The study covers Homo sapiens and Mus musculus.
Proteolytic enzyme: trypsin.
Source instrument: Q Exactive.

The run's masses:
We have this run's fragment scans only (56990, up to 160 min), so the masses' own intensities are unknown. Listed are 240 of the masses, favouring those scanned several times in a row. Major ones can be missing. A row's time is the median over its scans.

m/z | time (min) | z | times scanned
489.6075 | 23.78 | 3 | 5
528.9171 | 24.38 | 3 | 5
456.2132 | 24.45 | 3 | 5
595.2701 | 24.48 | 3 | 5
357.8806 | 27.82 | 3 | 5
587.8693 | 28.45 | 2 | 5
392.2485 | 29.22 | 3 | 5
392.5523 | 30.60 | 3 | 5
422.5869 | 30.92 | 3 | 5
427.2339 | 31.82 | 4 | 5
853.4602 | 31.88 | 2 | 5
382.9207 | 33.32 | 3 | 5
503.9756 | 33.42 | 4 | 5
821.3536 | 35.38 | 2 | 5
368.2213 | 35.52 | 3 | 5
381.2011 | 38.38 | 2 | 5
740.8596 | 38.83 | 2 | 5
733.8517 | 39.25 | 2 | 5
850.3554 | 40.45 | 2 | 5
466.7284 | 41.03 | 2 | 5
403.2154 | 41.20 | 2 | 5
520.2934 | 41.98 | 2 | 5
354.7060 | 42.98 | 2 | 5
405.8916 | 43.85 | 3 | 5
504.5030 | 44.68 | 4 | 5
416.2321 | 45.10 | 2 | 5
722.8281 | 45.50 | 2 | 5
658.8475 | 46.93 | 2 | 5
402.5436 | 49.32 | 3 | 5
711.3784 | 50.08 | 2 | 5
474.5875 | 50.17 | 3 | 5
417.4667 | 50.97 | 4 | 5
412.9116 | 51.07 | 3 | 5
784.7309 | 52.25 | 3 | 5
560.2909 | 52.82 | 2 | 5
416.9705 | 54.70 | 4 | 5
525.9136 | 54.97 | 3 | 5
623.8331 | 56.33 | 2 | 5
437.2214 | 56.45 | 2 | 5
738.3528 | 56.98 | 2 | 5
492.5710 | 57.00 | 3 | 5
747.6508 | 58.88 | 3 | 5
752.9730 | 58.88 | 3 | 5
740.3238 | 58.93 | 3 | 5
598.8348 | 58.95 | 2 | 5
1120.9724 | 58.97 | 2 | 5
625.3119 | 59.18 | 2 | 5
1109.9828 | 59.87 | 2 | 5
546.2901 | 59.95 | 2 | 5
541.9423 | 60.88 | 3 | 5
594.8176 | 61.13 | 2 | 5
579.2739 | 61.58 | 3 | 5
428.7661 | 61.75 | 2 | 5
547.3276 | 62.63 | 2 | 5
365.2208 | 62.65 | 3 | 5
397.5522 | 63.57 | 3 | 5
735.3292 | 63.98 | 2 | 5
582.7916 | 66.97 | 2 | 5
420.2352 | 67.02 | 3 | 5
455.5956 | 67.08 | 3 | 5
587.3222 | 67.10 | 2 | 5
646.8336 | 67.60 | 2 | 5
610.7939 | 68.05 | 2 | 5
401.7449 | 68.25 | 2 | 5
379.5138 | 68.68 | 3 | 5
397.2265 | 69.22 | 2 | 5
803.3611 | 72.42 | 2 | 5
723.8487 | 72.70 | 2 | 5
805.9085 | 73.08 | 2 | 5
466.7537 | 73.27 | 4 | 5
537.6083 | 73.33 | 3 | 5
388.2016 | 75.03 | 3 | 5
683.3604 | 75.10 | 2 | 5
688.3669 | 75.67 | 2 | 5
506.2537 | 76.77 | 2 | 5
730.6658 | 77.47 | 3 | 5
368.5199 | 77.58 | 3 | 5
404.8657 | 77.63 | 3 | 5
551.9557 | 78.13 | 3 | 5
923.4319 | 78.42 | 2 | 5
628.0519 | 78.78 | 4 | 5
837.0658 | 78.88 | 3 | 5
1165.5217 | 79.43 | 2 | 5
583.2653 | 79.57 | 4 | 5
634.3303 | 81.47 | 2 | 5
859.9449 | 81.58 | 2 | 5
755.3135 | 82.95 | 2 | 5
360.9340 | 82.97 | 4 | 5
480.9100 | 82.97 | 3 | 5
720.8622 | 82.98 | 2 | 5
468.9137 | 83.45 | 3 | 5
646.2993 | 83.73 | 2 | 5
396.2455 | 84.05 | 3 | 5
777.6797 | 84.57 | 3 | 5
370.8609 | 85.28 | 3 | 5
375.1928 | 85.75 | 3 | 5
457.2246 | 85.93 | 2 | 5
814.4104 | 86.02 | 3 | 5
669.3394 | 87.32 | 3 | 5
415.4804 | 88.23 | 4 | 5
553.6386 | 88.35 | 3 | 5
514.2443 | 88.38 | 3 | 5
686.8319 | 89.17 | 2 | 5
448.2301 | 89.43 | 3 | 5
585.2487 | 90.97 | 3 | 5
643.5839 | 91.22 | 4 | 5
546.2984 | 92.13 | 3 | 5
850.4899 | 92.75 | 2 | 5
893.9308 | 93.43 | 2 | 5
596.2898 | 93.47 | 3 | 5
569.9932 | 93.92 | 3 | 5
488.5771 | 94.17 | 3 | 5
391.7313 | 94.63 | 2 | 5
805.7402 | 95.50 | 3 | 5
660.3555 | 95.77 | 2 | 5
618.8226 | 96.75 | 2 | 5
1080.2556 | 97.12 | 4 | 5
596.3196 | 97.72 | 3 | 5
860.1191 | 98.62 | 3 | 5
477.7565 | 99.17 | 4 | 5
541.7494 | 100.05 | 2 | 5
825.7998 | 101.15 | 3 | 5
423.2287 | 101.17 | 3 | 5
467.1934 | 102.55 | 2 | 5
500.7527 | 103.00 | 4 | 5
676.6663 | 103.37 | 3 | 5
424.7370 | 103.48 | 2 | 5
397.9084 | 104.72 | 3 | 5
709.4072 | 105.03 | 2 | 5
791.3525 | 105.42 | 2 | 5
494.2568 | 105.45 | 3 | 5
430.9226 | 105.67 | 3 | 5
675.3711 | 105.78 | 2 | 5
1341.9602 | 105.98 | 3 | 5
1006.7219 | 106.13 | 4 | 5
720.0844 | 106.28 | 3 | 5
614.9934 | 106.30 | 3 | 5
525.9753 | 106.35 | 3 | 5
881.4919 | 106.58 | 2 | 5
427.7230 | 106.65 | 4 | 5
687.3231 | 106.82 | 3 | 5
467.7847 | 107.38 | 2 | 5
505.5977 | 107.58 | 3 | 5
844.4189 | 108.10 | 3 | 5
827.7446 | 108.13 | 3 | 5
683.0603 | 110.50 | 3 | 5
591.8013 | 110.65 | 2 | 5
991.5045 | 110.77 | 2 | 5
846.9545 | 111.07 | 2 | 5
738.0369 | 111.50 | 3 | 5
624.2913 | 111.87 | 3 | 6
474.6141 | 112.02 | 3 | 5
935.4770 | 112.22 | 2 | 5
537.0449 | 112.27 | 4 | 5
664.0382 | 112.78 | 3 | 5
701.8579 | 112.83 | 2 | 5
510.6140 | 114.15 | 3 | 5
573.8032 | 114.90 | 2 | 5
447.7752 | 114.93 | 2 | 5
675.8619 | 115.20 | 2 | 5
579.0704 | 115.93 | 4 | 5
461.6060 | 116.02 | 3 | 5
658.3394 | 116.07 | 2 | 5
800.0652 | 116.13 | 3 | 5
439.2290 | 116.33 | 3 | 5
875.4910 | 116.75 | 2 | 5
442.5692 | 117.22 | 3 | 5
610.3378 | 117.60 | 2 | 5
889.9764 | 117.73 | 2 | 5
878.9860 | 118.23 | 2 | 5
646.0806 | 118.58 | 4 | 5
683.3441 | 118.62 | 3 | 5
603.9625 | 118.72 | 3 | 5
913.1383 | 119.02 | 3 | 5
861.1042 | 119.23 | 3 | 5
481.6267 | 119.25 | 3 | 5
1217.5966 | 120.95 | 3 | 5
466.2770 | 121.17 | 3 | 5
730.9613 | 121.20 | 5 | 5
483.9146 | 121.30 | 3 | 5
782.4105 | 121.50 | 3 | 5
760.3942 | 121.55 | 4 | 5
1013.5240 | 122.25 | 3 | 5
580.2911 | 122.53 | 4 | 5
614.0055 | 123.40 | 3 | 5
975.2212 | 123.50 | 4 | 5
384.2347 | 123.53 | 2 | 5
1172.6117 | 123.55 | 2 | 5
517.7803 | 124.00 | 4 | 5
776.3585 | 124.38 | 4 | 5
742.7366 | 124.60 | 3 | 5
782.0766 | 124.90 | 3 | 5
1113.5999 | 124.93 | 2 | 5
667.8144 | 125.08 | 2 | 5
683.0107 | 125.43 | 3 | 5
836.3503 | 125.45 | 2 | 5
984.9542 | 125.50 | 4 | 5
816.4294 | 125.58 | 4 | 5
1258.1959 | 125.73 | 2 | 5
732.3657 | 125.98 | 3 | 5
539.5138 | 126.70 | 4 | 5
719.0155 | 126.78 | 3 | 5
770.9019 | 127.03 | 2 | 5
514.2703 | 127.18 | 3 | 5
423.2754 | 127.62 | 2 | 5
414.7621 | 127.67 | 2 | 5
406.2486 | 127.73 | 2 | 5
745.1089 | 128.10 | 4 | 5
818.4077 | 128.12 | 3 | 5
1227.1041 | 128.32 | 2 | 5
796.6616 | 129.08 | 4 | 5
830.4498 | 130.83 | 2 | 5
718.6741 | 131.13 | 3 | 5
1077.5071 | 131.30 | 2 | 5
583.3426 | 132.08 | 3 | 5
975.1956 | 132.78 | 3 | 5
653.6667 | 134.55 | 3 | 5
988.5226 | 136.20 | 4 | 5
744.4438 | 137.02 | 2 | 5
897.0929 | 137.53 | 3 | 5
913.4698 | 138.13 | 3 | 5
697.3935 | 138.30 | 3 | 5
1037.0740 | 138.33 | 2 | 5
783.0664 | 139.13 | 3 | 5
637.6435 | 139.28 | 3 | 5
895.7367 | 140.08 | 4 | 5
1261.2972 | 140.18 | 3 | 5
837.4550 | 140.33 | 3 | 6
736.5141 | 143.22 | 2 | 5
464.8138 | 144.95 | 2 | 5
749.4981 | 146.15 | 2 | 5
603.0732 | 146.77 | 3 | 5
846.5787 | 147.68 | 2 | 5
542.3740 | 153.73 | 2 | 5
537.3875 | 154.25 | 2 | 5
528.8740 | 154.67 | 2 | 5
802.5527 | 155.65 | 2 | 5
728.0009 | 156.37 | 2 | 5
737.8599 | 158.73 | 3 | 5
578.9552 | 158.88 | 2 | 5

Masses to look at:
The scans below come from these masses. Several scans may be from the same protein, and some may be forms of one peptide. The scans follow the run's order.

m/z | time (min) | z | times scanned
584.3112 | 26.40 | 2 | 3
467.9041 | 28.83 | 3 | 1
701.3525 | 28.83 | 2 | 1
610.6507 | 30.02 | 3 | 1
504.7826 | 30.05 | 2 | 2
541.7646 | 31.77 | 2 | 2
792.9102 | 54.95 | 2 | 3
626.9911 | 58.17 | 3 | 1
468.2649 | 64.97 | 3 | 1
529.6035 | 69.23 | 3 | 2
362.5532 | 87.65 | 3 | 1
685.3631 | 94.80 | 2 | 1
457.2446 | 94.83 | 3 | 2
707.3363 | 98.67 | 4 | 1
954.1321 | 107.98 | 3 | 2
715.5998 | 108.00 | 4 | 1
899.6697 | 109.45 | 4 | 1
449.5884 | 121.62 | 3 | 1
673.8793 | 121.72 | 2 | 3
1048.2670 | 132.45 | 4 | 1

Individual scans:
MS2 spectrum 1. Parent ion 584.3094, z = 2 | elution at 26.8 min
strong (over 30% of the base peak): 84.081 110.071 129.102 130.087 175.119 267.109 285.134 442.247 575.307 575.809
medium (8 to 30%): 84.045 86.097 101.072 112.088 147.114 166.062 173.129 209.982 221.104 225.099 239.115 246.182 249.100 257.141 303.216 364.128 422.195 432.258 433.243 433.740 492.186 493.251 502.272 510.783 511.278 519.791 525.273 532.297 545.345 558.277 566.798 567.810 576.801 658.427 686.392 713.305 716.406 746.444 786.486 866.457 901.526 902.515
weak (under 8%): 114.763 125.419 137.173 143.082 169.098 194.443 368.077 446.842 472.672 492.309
What it could be:
#1 EHDQLIEKR [very high]
Source protein: Exportin-1 (XPO1, O14980)
Explained peaks:
y1	175.119
y2	303.216
y3	432.258
y4	545.345
y5	658.427
y6	786.486
y7	901.526
y8²⁺	519.791
b2	267.109
y8-H2O²⁺	510.783
y8-NH3²⁺	511.278
b2-H2O	249.100
b3-H2O	364.128
b4-H2O	492.186
a2	239.115
precursor-H2O²⁺	575.307
imm E-H2O	84.045
imm K-NH3	84.081
imm L/I	86.097
imm Q	101.072
imm H	110.071
imm R-NH3	112.088
precursor-H2O²⁺ isotope	575.809

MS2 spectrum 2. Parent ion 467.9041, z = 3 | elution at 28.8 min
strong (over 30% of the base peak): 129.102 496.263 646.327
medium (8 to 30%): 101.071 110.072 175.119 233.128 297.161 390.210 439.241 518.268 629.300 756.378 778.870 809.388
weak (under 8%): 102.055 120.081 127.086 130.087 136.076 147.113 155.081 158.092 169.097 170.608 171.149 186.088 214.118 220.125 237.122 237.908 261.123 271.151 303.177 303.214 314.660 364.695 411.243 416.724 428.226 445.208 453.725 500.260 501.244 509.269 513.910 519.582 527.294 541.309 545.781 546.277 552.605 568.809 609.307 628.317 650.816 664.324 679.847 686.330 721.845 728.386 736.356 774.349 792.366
What it could be:
#1 RGGPAGPYQQSQR [very high]
Source protein: Nondiscriminating glutamyl-tRNA synthetase EARS2, mitochondrial (EARS2, Q5JPH6)
Explained peaks:
y1	175.119
y2	303.177
y3	390.210
y4	518.268
y5	646.327
y6	809.388
y7²⁺	453.725
b3	271.151
b5	439.241
b5²⁺	220.125
b6	496.263
b7²⁺	297.161
b8	756.378
y1-NH3	158.092
y4-H2O	500.260
y4-NH3	501.244
y5-H2O	628.317
y5-NH3	629.300
y5-H2O²⁺	314.660
y6-NH3	792.366
y7-NH3²⁺	445.208
a5	411.243
a8	728.386
internal GP-CO	127.086
internal GP	155.081
internal PA	169.097
internal PY-CO	233.128
internal PY	261.123
imm Q	101.071
imm Y	136.076

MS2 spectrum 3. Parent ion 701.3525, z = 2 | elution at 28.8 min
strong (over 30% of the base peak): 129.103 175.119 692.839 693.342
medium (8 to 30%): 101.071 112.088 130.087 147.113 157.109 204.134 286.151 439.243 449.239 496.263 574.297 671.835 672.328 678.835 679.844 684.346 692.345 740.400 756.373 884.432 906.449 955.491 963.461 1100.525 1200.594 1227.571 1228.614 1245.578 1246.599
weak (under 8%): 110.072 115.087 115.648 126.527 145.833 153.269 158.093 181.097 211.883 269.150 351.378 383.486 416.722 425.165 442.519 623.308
Same neutral mass as scan 2, at another charge and at about the same time. Shared peaks include that scan's b5, b6, b8 and y1.
What it could be:
#1 RGGPAGPYQQSQR [very high]
Source protein: Nondiscriminating glutamyl-tRNA synthetase EARS2, mitochondrial (EARS2, Q5JPH6)
Explained peaks:
y1	175.119
y7	906.449
y8	963.461
y12	1245.578
y12²⁺	623.308
b5	439.243
b6	496.263
b8	756.373
b9	884.432
b12	1227.571
y1-H2O	157.109
y1-NH3	158.093
y2-NH3	286.151
precursor-H2O²⁺	692.345
precursor-NH3²⁺	692.839
imm Q	101.071
imm R-NH3	112.088
precursor-NH3²⁺ isotope	693.342

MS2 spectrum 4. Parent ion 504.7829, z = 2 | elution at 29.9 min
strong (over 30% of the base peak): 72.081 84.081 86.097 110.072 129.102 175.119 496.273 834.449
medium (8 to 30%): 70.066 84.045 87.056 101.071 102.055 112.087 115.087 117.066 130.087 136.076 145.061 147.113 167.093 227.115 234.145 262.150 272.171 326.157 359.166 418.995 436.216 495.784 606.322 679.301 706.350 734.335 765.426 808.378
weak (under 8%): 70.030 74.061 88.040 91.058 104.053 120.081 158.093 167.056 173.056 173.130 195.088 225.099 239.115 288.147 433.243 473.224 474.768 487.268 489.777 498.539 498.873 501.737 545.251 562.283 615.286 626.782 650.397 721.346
What it could be:
#1 SRDSFLKR [very high]
Source protein: Large ribosomal subunit protein eL21 (RPL21, P46778)
Explained peaks:
y1	175.119
y5	650.397
y6	765.426
b3	359.166
b6	706.350
b7	834.449
y1-NH3	158.093
b2-NH3	227.115
precursor-NH3²⁺	496.273
imm K-NH3	84.081
imm L/I	86.097
imm D	88.040
imm R-NH3	112.087
imm F	120.081

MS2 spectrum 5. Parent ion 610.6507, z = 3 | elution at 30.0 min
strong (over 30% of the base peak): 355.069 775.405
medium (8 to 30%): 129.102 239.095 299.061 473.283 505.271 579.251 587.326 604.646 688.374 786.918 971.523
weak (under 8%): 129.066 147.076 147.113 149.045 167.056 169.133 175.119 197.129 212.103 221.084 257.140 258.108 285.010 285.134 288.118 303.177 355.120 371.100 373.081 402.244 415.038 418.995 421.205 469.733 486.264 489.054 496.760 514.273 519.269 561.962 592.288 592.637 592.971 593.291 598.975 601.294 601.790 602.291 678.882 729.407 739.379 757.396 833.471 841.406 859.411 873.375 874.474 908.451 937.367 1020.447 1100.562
What it could be:
#1 EQDTKKEPVSTNAVQR [very high]
Source protein: Pseudouridylate synthase RPUSD4, mitochondrial (RPUSD4, Q96CM3)
Explained peaks:
y1	175.119
y2	303.177
y3	402.244
y4	473.283
y5	587.326
y6	688.374
y7	775.405
y8	874.474
y9	971.523
y9²⁺	486.264
y10	1100.562
y12²⁺	678.882
y13²⁺	729.407
y14²⁺	786.918
b2	258.108
b7	859.411
y7-H2O	757.396
b3-H2O	355.120
b7-H2O	841.406
b7-H2O²⁺	421.205
b8-H2O²⁺	469.733
b9-H2O²⁺	519.269
precursor-H2O³⁺	604.646

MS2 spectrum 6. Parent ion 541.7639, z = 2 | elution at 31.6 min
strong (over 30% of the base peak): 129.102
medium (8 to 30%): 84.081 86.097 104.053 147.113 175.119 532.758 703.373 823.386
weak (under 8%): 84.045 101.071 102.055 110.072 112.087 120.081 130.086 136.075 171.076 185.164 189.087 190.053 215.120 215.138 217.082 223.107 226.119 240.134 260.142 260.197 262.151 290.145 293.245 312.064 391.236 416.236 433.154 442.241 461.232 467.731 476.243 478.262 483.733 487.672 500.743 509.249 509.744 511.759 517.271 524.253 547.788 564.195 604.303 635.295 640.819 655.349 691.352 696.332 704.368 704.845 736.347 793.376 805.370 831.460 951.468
What it could be:
#1 MKSSEEMIK [very high]
Source protein: Synergin gamma (SYNRG, Q9UMZ2)
Explained peaks:
y1	147.113
y2	260.197
y3	391.236
y6	736.347
y7	823.386
y8	951.468
y8²⁺	476.243
b2	260.142
y1-H2O	129.102
y1-NH3	130.086
y7-H2O	805.370
y8-NH3²⁺	467.731
precursor-H2O²⁺	532.758
internal SSEE	433.154
imm E-H2O	84.045
imm K-NH3	84.081
imm L/I	86.097
imm E	102.055
imm M	104.053

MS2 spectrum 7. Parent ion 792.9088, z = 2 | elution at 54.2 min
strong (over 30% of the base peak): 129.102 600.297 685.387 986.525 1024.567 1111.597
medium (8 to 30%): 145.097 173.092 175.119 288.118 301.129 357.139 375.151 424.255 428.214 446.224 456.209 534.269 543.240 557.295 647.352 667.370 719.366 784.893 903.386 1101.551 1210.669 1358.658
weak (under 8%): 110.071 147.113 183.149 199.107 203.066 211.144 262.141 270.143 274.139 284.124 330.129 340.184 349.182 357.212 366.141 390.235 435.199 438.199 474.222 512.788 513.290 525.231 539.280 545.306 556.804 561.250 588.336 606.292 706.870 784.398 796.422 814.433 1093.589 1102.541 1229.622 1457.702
What it could be:
#1 TADSVSPLEPPTKDK [very high]
Source protein: Synergin gamma (SYNRG, Q9UMZ2)
Explained peaks:
y1	147.113
y2	262.141
y3	390.235
y5	588.336
y6	685.387
y7	814.433
y9	1024.567
y9²⁺	512.788
y10	1111.597
y11	1210.669
y13²⁺	706.870
b2	173.092
b3	288.118
b4	375.151
b5	474.222
b6	561.250
y1-H2O	129.102
y6-H2O	667.370
y7-H2O	796.422
y10-H2O	1093.589
b4-H2O	357.139
b5-H2O	456.209
b6-H2O	543.240
a2	145.097
a5	446.224
precursor-NH3²⁺	784.398
internal PL-CO	183.149
internal PT	199.107
internal DS	203.066
internal PL	211.144
internal SVS	274.139
internal PPTK	424.255
internal PPTKD	539.280
y9²⁺ isotope	513.290
Likely co-fragmented peptide: KVEQDPGLLQESSR/2 at m/z 793.41, with y1 175.119, y3 349.182, b3 357.212, b5 600.297, y6 719.366, y9 986.525, y10 1101.551, y12 1358.658

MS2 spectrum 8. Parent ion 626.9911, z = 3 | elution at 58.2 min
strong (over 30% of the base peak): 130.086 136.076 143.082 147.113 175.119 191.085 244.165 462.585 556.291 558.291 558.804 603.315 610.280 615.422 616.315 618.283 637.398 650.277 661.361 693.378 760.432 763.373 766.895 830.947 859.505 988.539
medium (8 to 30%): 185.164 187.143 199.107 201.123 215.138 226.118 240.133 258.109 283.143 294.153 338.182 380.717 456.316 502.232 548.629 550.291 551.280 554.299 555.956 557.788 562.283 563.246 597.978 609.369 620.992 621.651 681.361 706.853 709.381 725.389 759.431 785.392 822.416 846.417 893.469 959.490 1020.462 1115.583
What it could be:
#1 SMKDTSIQEVVSRPSSK [very high]
Source protein: MAP7 domain-containing protein 3 (MAP7D3, Q8IWC1)
Explained peaks:
y1	147.113
y6	661.361
y7	760.432
y7²⁺	380.717
y8	859.505
y9	988.539
y10²⁺	558.804
y13²⁺	709.381
y14²⁺	766.895
y15²⁺	830.947
y15³⁺	554.299
y16³⁺	597.978
b5	563.246
b6	650.277
b7	763.373
b9	1020.462
y1-NH3	130.086
y10-NH3²⁺	550.291
b9-NH3²⁺	502.232
a2	191.085
precursor-H2O³⁺	620.992

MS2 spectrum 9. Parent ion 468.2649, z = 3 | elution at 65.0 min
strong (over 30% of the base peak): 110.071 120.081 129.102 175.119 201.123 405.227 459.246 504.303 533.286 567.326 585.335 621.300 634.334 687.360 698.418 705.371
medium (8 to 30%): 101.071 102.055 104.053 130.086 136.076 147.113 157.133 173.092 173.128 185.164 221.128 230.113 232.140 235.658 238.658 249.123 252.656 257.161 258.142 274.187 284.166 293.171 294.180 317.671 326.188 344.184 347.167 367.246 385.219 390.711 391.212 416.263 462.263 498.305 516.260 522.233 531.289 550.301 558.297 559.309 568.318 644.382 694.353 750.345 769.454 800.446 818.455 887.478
What it could be:
#1 KQQISLATQMVR [very high]
Source protein: T-complex protein 1 subunit epsilon (CCT5, P48643)
Explained peaks:
y1	175.119
y2	274.187
y3	405.227
y4	533.286
y5	634.334
y5²⁺	317.671
y6	705.371
y7	818.455
b2	257.161
b3	385.219
b4	498.305
b5	585.335
b5²⁺	293.171
b6	698.418
b7	769.454
y4-NH3	516.260
y6-H2O	687.360
y6-H2O²⁺	344.184
y7-H2O	800.446
y8-H2O	887.478
b2-H2O²⁺	120.081
b5-H2O	567.326
b5-H2O²⁺	284.166
precursor-H2O³⁺	462.263
internal AT	173.092
internal IS-CO	173.128
internal IS	201.123
internal TQ	230.113
imm Q	101.071
imm M	104.053
Likely co-fragmented peptide: RPLHFEVMSER/3 at m/z 467.57, with b3 367.246, b4 504.303, y4 522.233, y5 621.300, y6 750.345

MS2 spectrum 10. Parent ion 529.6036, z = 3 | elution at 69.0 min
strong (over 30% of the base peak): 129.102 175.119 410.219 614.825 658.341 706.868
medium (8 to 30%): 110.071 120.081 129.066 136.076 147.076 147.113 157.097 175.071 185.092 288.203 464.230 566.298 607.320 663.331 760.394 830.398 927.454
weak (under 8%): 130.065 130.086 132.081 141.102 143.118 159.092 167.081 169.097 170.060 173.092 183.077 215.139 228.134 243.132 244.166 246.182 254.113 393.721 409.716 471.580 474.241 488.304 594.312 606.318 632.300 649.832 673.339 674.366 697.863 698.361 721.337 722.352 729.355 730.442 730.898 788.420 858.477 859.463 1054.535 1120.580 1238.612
What it could be:
#1 SSPSPALEQPFRDR [very high]
Source protein: Synergin gamma (SYNRG, Q9UMZ2)
Explained peaks:
y1	175.119
y6²⁺	409.716
y7²⁺	474.241
y9²⁺	566.298
y10²⁺	614.825
y11²⁺	658.341
y12²⁺	706.868
y12³⁺	471.580
b2	175.071
y5-NH3	673.339
y10-NH3²⁺	606.318
y11-NH3²⁺	649.832
y12-H2O²⁺	697.863
y12-NH3²⁺	698.361
b3-H2O	254.113
a2	147.076
internal PA-CO	141.102
internal SP-CO	157.097
internal SP-H2O	167.081
internal PA	169.097
internal SP	185.092
internal LE-CO	215.139
internal LE	243.132
imm F	120.081
Likely co-fragmented peptide: KGVAINFVKNDDIR/3 at m/z 530.30, with y2 288.203, y5 632.300, y6 760.394, y7 859.463, y9 1120.580

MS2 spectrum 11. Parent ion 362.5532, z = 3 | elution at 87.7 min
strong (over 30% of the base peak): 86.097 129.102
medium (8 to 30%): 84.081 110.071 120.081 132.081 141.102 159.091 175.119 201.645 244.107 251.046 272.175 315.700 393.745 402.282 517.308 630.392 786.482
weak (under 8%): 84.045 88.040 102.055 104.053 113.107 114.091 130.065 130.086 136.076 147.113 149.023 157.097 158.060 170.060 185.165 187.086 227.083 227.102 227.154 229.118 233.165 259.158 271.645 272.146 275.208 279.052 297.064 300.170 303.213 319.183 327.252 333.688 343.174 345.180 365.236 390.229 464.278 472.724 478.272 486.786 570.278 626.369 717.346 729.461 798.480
What it could be:
#1 LWGVIDVKR [very high]
Source protein: Cysteine and histidine-rich domain-containing protein 1 (CHORDC1, Q9UHD1)
Explained peaks:
y1	175.119
y2	303.213
y3	402.282
y3²⁺	201.645
y4	517.308
y4²⁺	259.158
y5	630.392
y5²⁺	315.700
y6	729.461
y6²⁺	365.236
y7	786.482
y7²⁺	393.745
y8²⁺	486.786
b2	300.170
y8-NH3²⁺	478.272
a2	272.175
internal GV-CO	129.102
internal GV	157.097
internal ID	229.118
internal WG	244.107
internal WGV	343.174
imm K-NH3	84.081
imm L/I	86.097
imm D	88.040
imm W	159.091

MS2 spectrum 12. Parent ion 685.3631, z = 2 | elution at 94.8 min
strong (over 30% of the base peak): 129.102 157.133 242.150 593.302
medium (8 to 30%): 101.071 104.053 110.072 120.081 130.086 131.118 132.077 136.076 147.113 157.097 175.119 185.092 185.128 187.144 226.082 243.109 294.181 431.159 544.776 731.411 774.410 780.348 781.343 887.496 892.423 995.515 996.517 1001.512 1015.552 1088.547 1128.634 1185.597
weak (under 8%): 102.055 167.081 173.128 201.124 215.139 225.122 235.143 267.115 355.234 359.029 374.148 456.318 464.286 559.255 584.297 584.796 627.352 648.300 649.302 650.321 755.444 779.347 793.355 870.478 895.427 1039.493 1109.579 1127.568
What it could be:
#1 ALPSMDKYAVFK [very high]
Source protein: Synergin gamma (SYNRG, Q9UMZ2)
Explained peaks:
y1	147.113
y2	294.181
y4	464.286
y5	627.352
y6	755.444
y7	870.478
y8	1001.512
y9	1088.547
y9²⁺	544.776
y10	1185.597
y10²⁺	593.302
b2	185.128
y1-H2O	129.102
y1-NH3	130.086
y10-H2O²⁺	584.297
a2	157.133
internal PS-CO	157.097
internal PS-H2O	167.081
internal PS	185.092
internal PSMD	431.159
internal PSMDK	559.255
imm M	104.053
imm F	120.081
imm Y	136.076
y10-H2O²⁺ isotope	584.796

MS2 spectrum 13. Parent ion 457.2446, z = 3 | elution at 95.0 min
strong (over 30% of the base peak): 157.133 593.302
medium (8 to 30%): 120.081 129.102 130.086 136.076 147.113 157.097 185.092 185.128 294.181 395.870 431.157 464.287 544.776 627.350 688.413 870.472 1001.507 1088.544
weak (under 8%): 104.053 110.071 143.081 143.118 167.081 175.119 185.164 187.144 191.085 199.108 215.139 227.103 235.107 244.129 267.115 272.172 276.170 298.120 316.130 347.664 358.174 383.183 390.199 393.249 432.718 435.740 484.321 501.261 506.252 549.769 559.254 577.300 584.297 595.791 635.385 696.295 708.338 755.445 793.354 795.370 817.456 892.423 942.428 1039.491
Same neutral mass as scan 12, at another charge and at about the same time. The peaks in common include scan 12's y4, y5, y6, y7, y8, y9, y9²⁺ and y10²⁺.
What it could be:
#1 ALPSMDKYAVFK [very high]
Source protein: Synergin gamma (SYNRG, Q9UMZ2)
Explained peaks:
y1	147.113
y2	294.181
y3	393.249
y4	464.287
y5	627.350
y6	755.445
y7	870.472
y7²⁺	435.740
y8	1001.507
y8²⁺	501.261
y9	1088.544
y9²⁺	544.776
y10²⁺	593.302
y10³⁺	395.870
b2	185.128
y1-H2O	129.102
y1-NH3	130.086
y2-H2O	276.170
y10-H2O²⁺	584.297
a2	157.133
internal PS-CO	157.097
internal PS-H2O	167.081
internal PS	185.092
internal YA	235.107
internal DK	244.129
internal PSM-H2O	298.120
internal PSM	316.130
internal PSMD	431.157
internal PSMDK	559.254
imm M	104.053
imm F	120.081
imm Y	136.076

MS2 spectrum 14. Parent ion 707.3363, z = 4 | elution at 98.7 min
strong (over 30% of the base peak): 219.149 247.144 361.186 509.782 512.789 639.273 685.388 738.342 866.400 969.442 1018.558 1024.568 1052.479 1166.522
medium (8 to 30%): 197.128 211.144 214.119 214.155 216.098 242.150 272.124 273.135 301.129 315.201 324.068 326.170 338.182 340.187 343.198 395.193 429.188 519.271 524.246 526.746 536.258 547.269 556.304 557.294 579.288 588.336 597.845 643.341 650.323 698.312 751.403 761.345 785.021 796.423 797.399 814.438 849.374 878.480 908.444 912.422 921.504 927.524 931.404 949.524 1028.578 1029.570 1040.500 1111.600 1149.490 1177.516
Compared with scan 7, the neutral mass is about 1241.51 Da heavier. The peaks in common include scan 7's y5, y6, y7, y9, y9²⁺ and y10.
What it could be:
#1 SAGTDDGFTDFKTADSVSPLEPPTKDK [high]
Source protein: Synergin gamma (SYNRG, Q9UMZ2)
Explained peaks:
y5	588.336
y6	685.388
y6²⁺	343.198
y7	814.438
y8	927.524
y9	1024.568
y9²⁺	512.789
y10	1111.600
y10²⁺	556.304
b3	216.098
y7-H2O	796.423
y7-NH3	797.399
b17-H2O²⁺	849.374
internal PLE	340.187
Likely co-fragmented peptide: FVNWQVDGEYR/2 at m/z 706.83, with b2 247.144, y2 338.182, b3 361.186, y4 524.246, b4 547.269, y5 639.273, y6 738.342, y7 866.400, y8 1052.479, y9 1166.522

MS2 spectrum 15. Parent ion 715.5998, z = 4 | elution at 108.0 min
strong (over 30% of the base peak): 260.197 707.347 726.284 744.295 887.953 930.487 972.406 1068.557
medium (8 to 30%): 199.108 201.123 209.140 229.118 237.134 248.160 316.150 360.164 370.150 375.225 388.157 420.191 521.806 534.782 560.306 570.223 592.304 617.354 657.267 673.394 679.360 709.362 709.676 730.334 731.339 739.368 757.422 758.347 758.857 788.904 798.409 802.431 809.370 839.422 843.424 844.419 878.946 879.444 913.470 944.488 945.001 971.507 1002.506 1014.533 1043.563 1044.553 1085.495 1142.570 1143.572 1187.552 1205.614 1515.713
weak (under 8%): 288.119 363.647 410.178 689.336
What it could be:
#1 HVMSDSSLDLPTVSGQHPPAADIEDLK [very high]
Source protein: Synergin gamma (SYNRG, Q9UMZ2)
Explained peaks:
y2	260.197
y3	375.225
y5	617.354
y9	971.507
y10	1068.557
y10²⁺	534.782
y11	1205.614
y14²⁺	739.368
y15²⁺	788.904
y16²⁺	839.422
y17²⁺	887.953
y17³⁺	592.304
y18²⁺	944.488
b2	237.134
b6	657.267
b7	744.295
b9	972.406
b10	1085.495
y17-H2O²⁺	878.946
y17-NH3²⁺	879.444
b7-H2O	726.284
b7-H2O²⁺	363.647
b8-H2O²⁺	420.191
a2	209.140
internal PT	199.108
internal SL	201.123
internal LD	229.118
internal SLD	316.150
internal SGQH	410.178
Likely co-fragmented peptide: GGSWIQEINVAEK/2 at m/z 715.87, with y5 560.306, b7 758.347, y7 802.431, y8 930.487

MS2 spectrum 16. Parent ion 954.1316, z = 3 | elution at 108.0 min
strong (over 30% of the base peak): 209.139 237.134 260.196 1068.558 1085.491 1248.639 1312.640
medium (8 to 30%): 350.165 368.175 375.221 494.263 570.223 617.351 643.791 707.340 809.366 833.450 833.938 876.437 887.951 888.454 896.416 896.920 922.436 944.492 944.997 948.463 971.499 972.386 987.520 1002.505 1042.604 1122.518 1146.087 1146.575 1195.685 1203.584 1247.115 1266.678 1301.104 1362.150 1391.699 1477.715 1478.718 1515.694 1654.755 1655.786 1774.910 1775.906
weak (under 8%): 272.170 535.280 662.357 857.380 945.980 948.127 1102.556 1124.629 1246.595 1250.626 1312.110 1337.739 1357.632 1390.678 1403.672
Compared with scan 15, the neutral mass is about 1.00 Da heavier. Recurring here: scan 15's b2, b10, y2, y3, y5, y9 and y10. Moved by the same mass, divided by the ion's charge: that scan's y17²⁺ to 888.454, y18²⁺ to 944.997.
What it could be:
#1 HVMSDSSLDLPTVSGQ(deam)HPPAADIEDLK [high]
Source protein: Synergin gamma (SYNRG, Q9UMZ2)
Explained peaks:
y2	260.196
y3	375.221
y5	617.351
y9	971.499
y10	1068.558
y13	1391.699
y14	1478.718
y17	1775.906
y17²⁺	888.454
y18²⁺	944.997
y19²⁺	1002.505
y21²⁺	1102.556
y22²⁺	1146.087
y23²⁺	1203.584
y24²⁺	1247.115
y25²⁺	1312.640
y26²⁺	1362.150
b2	237.134
b3	368.175
b5	570.223
b8	857.380
b10	1085.491
b16	1655.786
b17²⁺	896.920
b22²⁺	1122.518
b25²⁺	1301.104
b26²⁺	1357.632
b3-H2O	350.165
a2	209.139
precursor-H2O³⁺	948.127
precursor-NH3³⁺	948.463

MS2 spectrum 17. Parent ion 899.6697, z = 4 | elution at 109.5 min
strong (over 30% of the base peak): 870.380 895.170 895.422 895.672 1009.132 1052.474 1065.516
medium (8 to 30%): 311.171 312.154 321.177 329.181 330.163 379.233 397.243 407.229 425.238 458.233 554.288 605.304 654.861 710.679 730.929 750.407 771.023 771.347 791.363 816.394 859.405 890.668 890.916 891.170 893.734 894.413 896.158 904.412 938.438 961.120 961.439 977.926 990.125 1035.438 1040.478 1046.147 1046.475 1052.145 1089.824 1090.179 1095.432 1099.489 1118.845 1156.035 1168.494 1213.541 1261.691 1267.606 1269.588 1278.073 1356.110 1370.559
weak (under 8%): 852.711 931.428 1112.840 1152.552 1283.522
What it could be:
#1 QLSLEGSGLGVEDLKDNTPSGKSDDDFADFHSSK [very high]
Source protein: Synergin gamma (SYNRG, Q9UMZ2)
Explained peaks:
y3	321.177
y4	458.233
y5	605.304
y7	791.363
y8	938.438
y10	1168.494
y11	1283.522
y12	1370.559
y16²⁺	870.380
y18²⁺	977.926
y19²⁺	1035.438
y20²⁺	1099.489
y21²⁺	1156.035
y21³⁺	771.023
y22²⁺	1213.541
y23²⁺	1278.073
y25²⁺	1356.110
y25³⁺	904.412
y27³⁺	961.120
y28³⁺	990.125
y29³⁺	1009.132
y30³⁺	1052.145
y31³⁺	1089.824
y32³⁺	1118.845
b3	329.181
b3-H2O	311.171
b3-NH3	312.154
b4-NH3	425.238
b5-NH3	554.288
b13-H2O	1267.606
precursor-H2O⁴⁺	895.170
precursor-NH3⁴⁺	895.422
precursor-NH3⁴⁺ isotope	895.672
y30³⁺ isotope	1052.474

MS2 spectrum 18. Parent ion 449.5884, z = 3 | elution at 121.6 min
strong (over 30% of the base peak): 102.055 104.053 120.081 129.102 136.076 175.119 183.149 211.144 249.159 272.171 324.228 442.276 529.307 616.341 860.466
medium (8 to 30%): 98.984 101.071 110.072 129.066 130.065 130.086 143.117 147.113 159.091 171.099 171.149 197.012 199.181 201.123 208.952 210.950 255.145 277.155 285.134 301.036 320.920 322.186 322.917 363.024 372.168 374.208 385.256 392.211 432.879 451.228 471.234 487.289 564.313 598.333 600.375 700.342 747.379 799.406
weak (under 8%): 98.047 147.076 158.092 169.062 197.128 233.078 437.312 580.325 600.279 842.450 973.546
What it could be:
#1 LYPILMSSGLPR [very high]
Source protein: Synergin gamma (SYNRG, Q9UMZ2)
Explained peaks:
y1	175.119
y2	272.171
y3	385.256
y4	442.276
y5	529.307
y6	616.341
y7	747.379
y8	860.466
y9	973.546
b2	277.155
b3	374.208
b4	487.289
b5	600.375
y1-NH3	158.092
y2-NH3	255.145
y6-H2O	598.333
y8-H2O	842.450
a2	249.159
internal PI-CO	183.149
internal PI	211.144
internal PIL	324.228
imm M	104.053
imm Y	136.076

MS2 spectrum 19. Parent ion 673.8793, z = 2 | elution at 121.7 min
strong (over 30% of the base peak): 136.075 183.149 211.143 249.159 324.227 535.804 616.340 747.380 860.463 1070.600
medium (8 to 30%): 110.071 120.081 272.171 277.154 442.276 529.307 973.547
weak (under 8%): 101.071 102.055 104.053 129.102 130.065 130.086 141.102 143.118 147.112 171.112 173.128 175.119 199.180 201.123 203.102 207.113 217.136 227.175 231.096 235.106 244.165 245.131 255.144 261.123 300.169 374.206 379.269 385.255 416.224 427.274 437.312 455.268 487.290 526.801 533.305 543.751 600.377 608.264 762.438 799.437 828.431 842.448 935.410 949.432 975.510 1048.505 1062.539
The same neutral mass as scan 18, at another charge and at about the same time. Shared peaks include scan 18's y2, y3, y4, y5, y6, y7, y8 and y9.
What it could be:
#1 LYPILMSSGLPR [very high]
Source protein: Synergin gamma (SYNRG, Q9UMZ2)
Explained peaks:
y1	175.119
y2	272.171
y3	385.255
y4	442.276
y5	529.307
y6	616.340
y7	747.380
y8	860.463
y9	973.547
y10	1070.600
y10²⁺	535.804
b2	277.154
b3	374.206
b4	487.290
b5	600.377
y2-NH3	255.144
y8-H2O	842.448
y10-H2O²⁺	526.801
a2	249.159
internal GL-CO	143.118
internal GL	171.112
internal PI-CO	183.149
internal IL-CO	199.180
internal PI	211.143
internal LM-CO	217.136
internal IL	227.175
internal LM	245.131
internal YP	261.123
internal PIL	324.227
internal PILM	455.268
imm M	104.053
imm Y	136.075

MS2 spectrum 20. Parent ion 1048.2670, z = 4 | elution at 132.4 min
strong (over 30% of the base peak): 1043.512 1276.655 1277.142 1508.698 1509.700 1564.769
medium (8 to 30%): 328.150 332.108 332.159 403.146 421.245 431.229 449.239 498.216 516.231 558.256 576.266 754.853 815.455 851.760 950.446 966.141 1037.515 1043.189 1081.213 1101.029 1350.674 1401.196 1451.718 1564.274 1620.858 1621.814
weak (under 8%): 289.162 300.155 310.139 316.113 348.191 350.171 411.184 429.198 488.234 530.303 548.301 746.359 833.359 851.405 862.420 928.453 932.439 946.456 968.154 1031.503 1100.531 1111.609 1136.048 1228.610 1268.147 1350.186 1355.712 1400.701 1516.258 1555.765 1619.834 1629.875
What it could be:
#1 VTTFVSEDALPETTFPALASFKDTIPQTSEQKEYENR [high]
Source protein: Synergin gamma (SYNRG, Q9UMZ2)
Explained peaks:
y2	289.162
y12	1508.698
y12²⁺	754.853
y13	1621.814
y18²⁺	1100.531
y19²⁺	1136.048
y22²⁺	1276.655
y23²⁺	1350.186
y24²⁺	1400.701
y27²⁺	1564.274
y27³⁺	1043.189
b4	449.239
b5	548.301
b9	950.446
y27-NH3²⁺	1555.765
b4-H2O	431.229
b5-H2O	530.303
b7-H2O	746.359
b9-H2O	932.439
a4	421.245
internal DAL	300.155
internal PET-H2O	310.139
internal EDA	316.113
internal PET	328.150
internal SED	332.108
internal TTF-H2O	332.159
internal TFV	348.191
internal TTF	350.171
internal SEDA	403.146
internal EDAL	429.198
internal PETTF	576.266
y18²⁺ isotope	1101.029
y24²⁺ isotope	1401.196
y12 isotope	1509.700

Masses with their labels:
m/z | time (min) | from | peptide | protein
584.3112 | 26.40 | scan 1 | EHDQLIEKR | XPO1
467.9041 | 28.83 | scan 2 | RGGPAGPYQQSQR | EARS2
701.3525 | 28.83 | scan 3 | RGGPAGPYQQSQR | EARS2
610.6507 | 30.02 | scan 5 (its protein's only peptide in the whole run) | EQDTKKEPVSTNAVQR | RPUSD4 (rests on one peptide)
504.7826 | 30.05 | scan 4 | SRDSFLKR | RPL21
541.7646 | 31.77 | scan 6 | MKSSEEMIK | SYNRG
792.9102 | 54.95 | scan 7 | TADSVSPLEPPTKDK | SYNRG
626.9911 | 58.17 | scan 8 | SMKDTSIQEVVSRPSSK | MAP7D3
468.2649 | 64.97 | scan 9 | KQQISLATQMVR | CCT5
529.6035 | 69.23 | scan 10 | SSPSPALEQPFRDR | SYNRG
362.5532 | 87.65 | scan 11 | LWGVIDVKR | CHORDC1
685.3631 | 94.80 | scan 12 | ALPSMDKYAVFK | SYNRG
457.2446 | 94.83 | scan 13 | ALPSMDKYAVFK | SYNRG
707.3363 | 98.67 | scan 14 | SAGTDDGFTDFKTADSVSPLEPPTKDK | SYNRG
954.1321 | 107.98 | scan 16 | HVMSDSSLDLPTVSGQ(deam)HPPAADIEDLK | SYNRG
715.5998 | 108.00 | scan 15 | HVMSDSSLDLPTVSGQHPPAADIEDLK | SYNRG
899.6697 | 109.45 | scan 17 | QLSLEGSGLGVEDLKDNTPSGKSDDDFADFHSSK | SYNRG
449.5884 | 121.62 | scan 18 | LYPILMSSGLPR | SYNRG
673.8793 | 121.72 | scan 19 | LYPILMSSGLPR | SYNRG
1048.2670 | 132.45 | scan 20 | VTTFVSEDALPETTFPALASFKDTIPQTSEQKEYENR | SYNRG

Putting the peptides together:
- Scans 6, 7, 10, 12, 13, 14, 15, 16, 17, 18, 19 and 20: 9 peptides of Synergin gamma (SYNRG, Q9UMZ2). These scans cover residues 321-332, 507-518, 563-589, 750-783, 849-875, 947-983, 1048-1056 and 1084-1097 of its 1314 residues.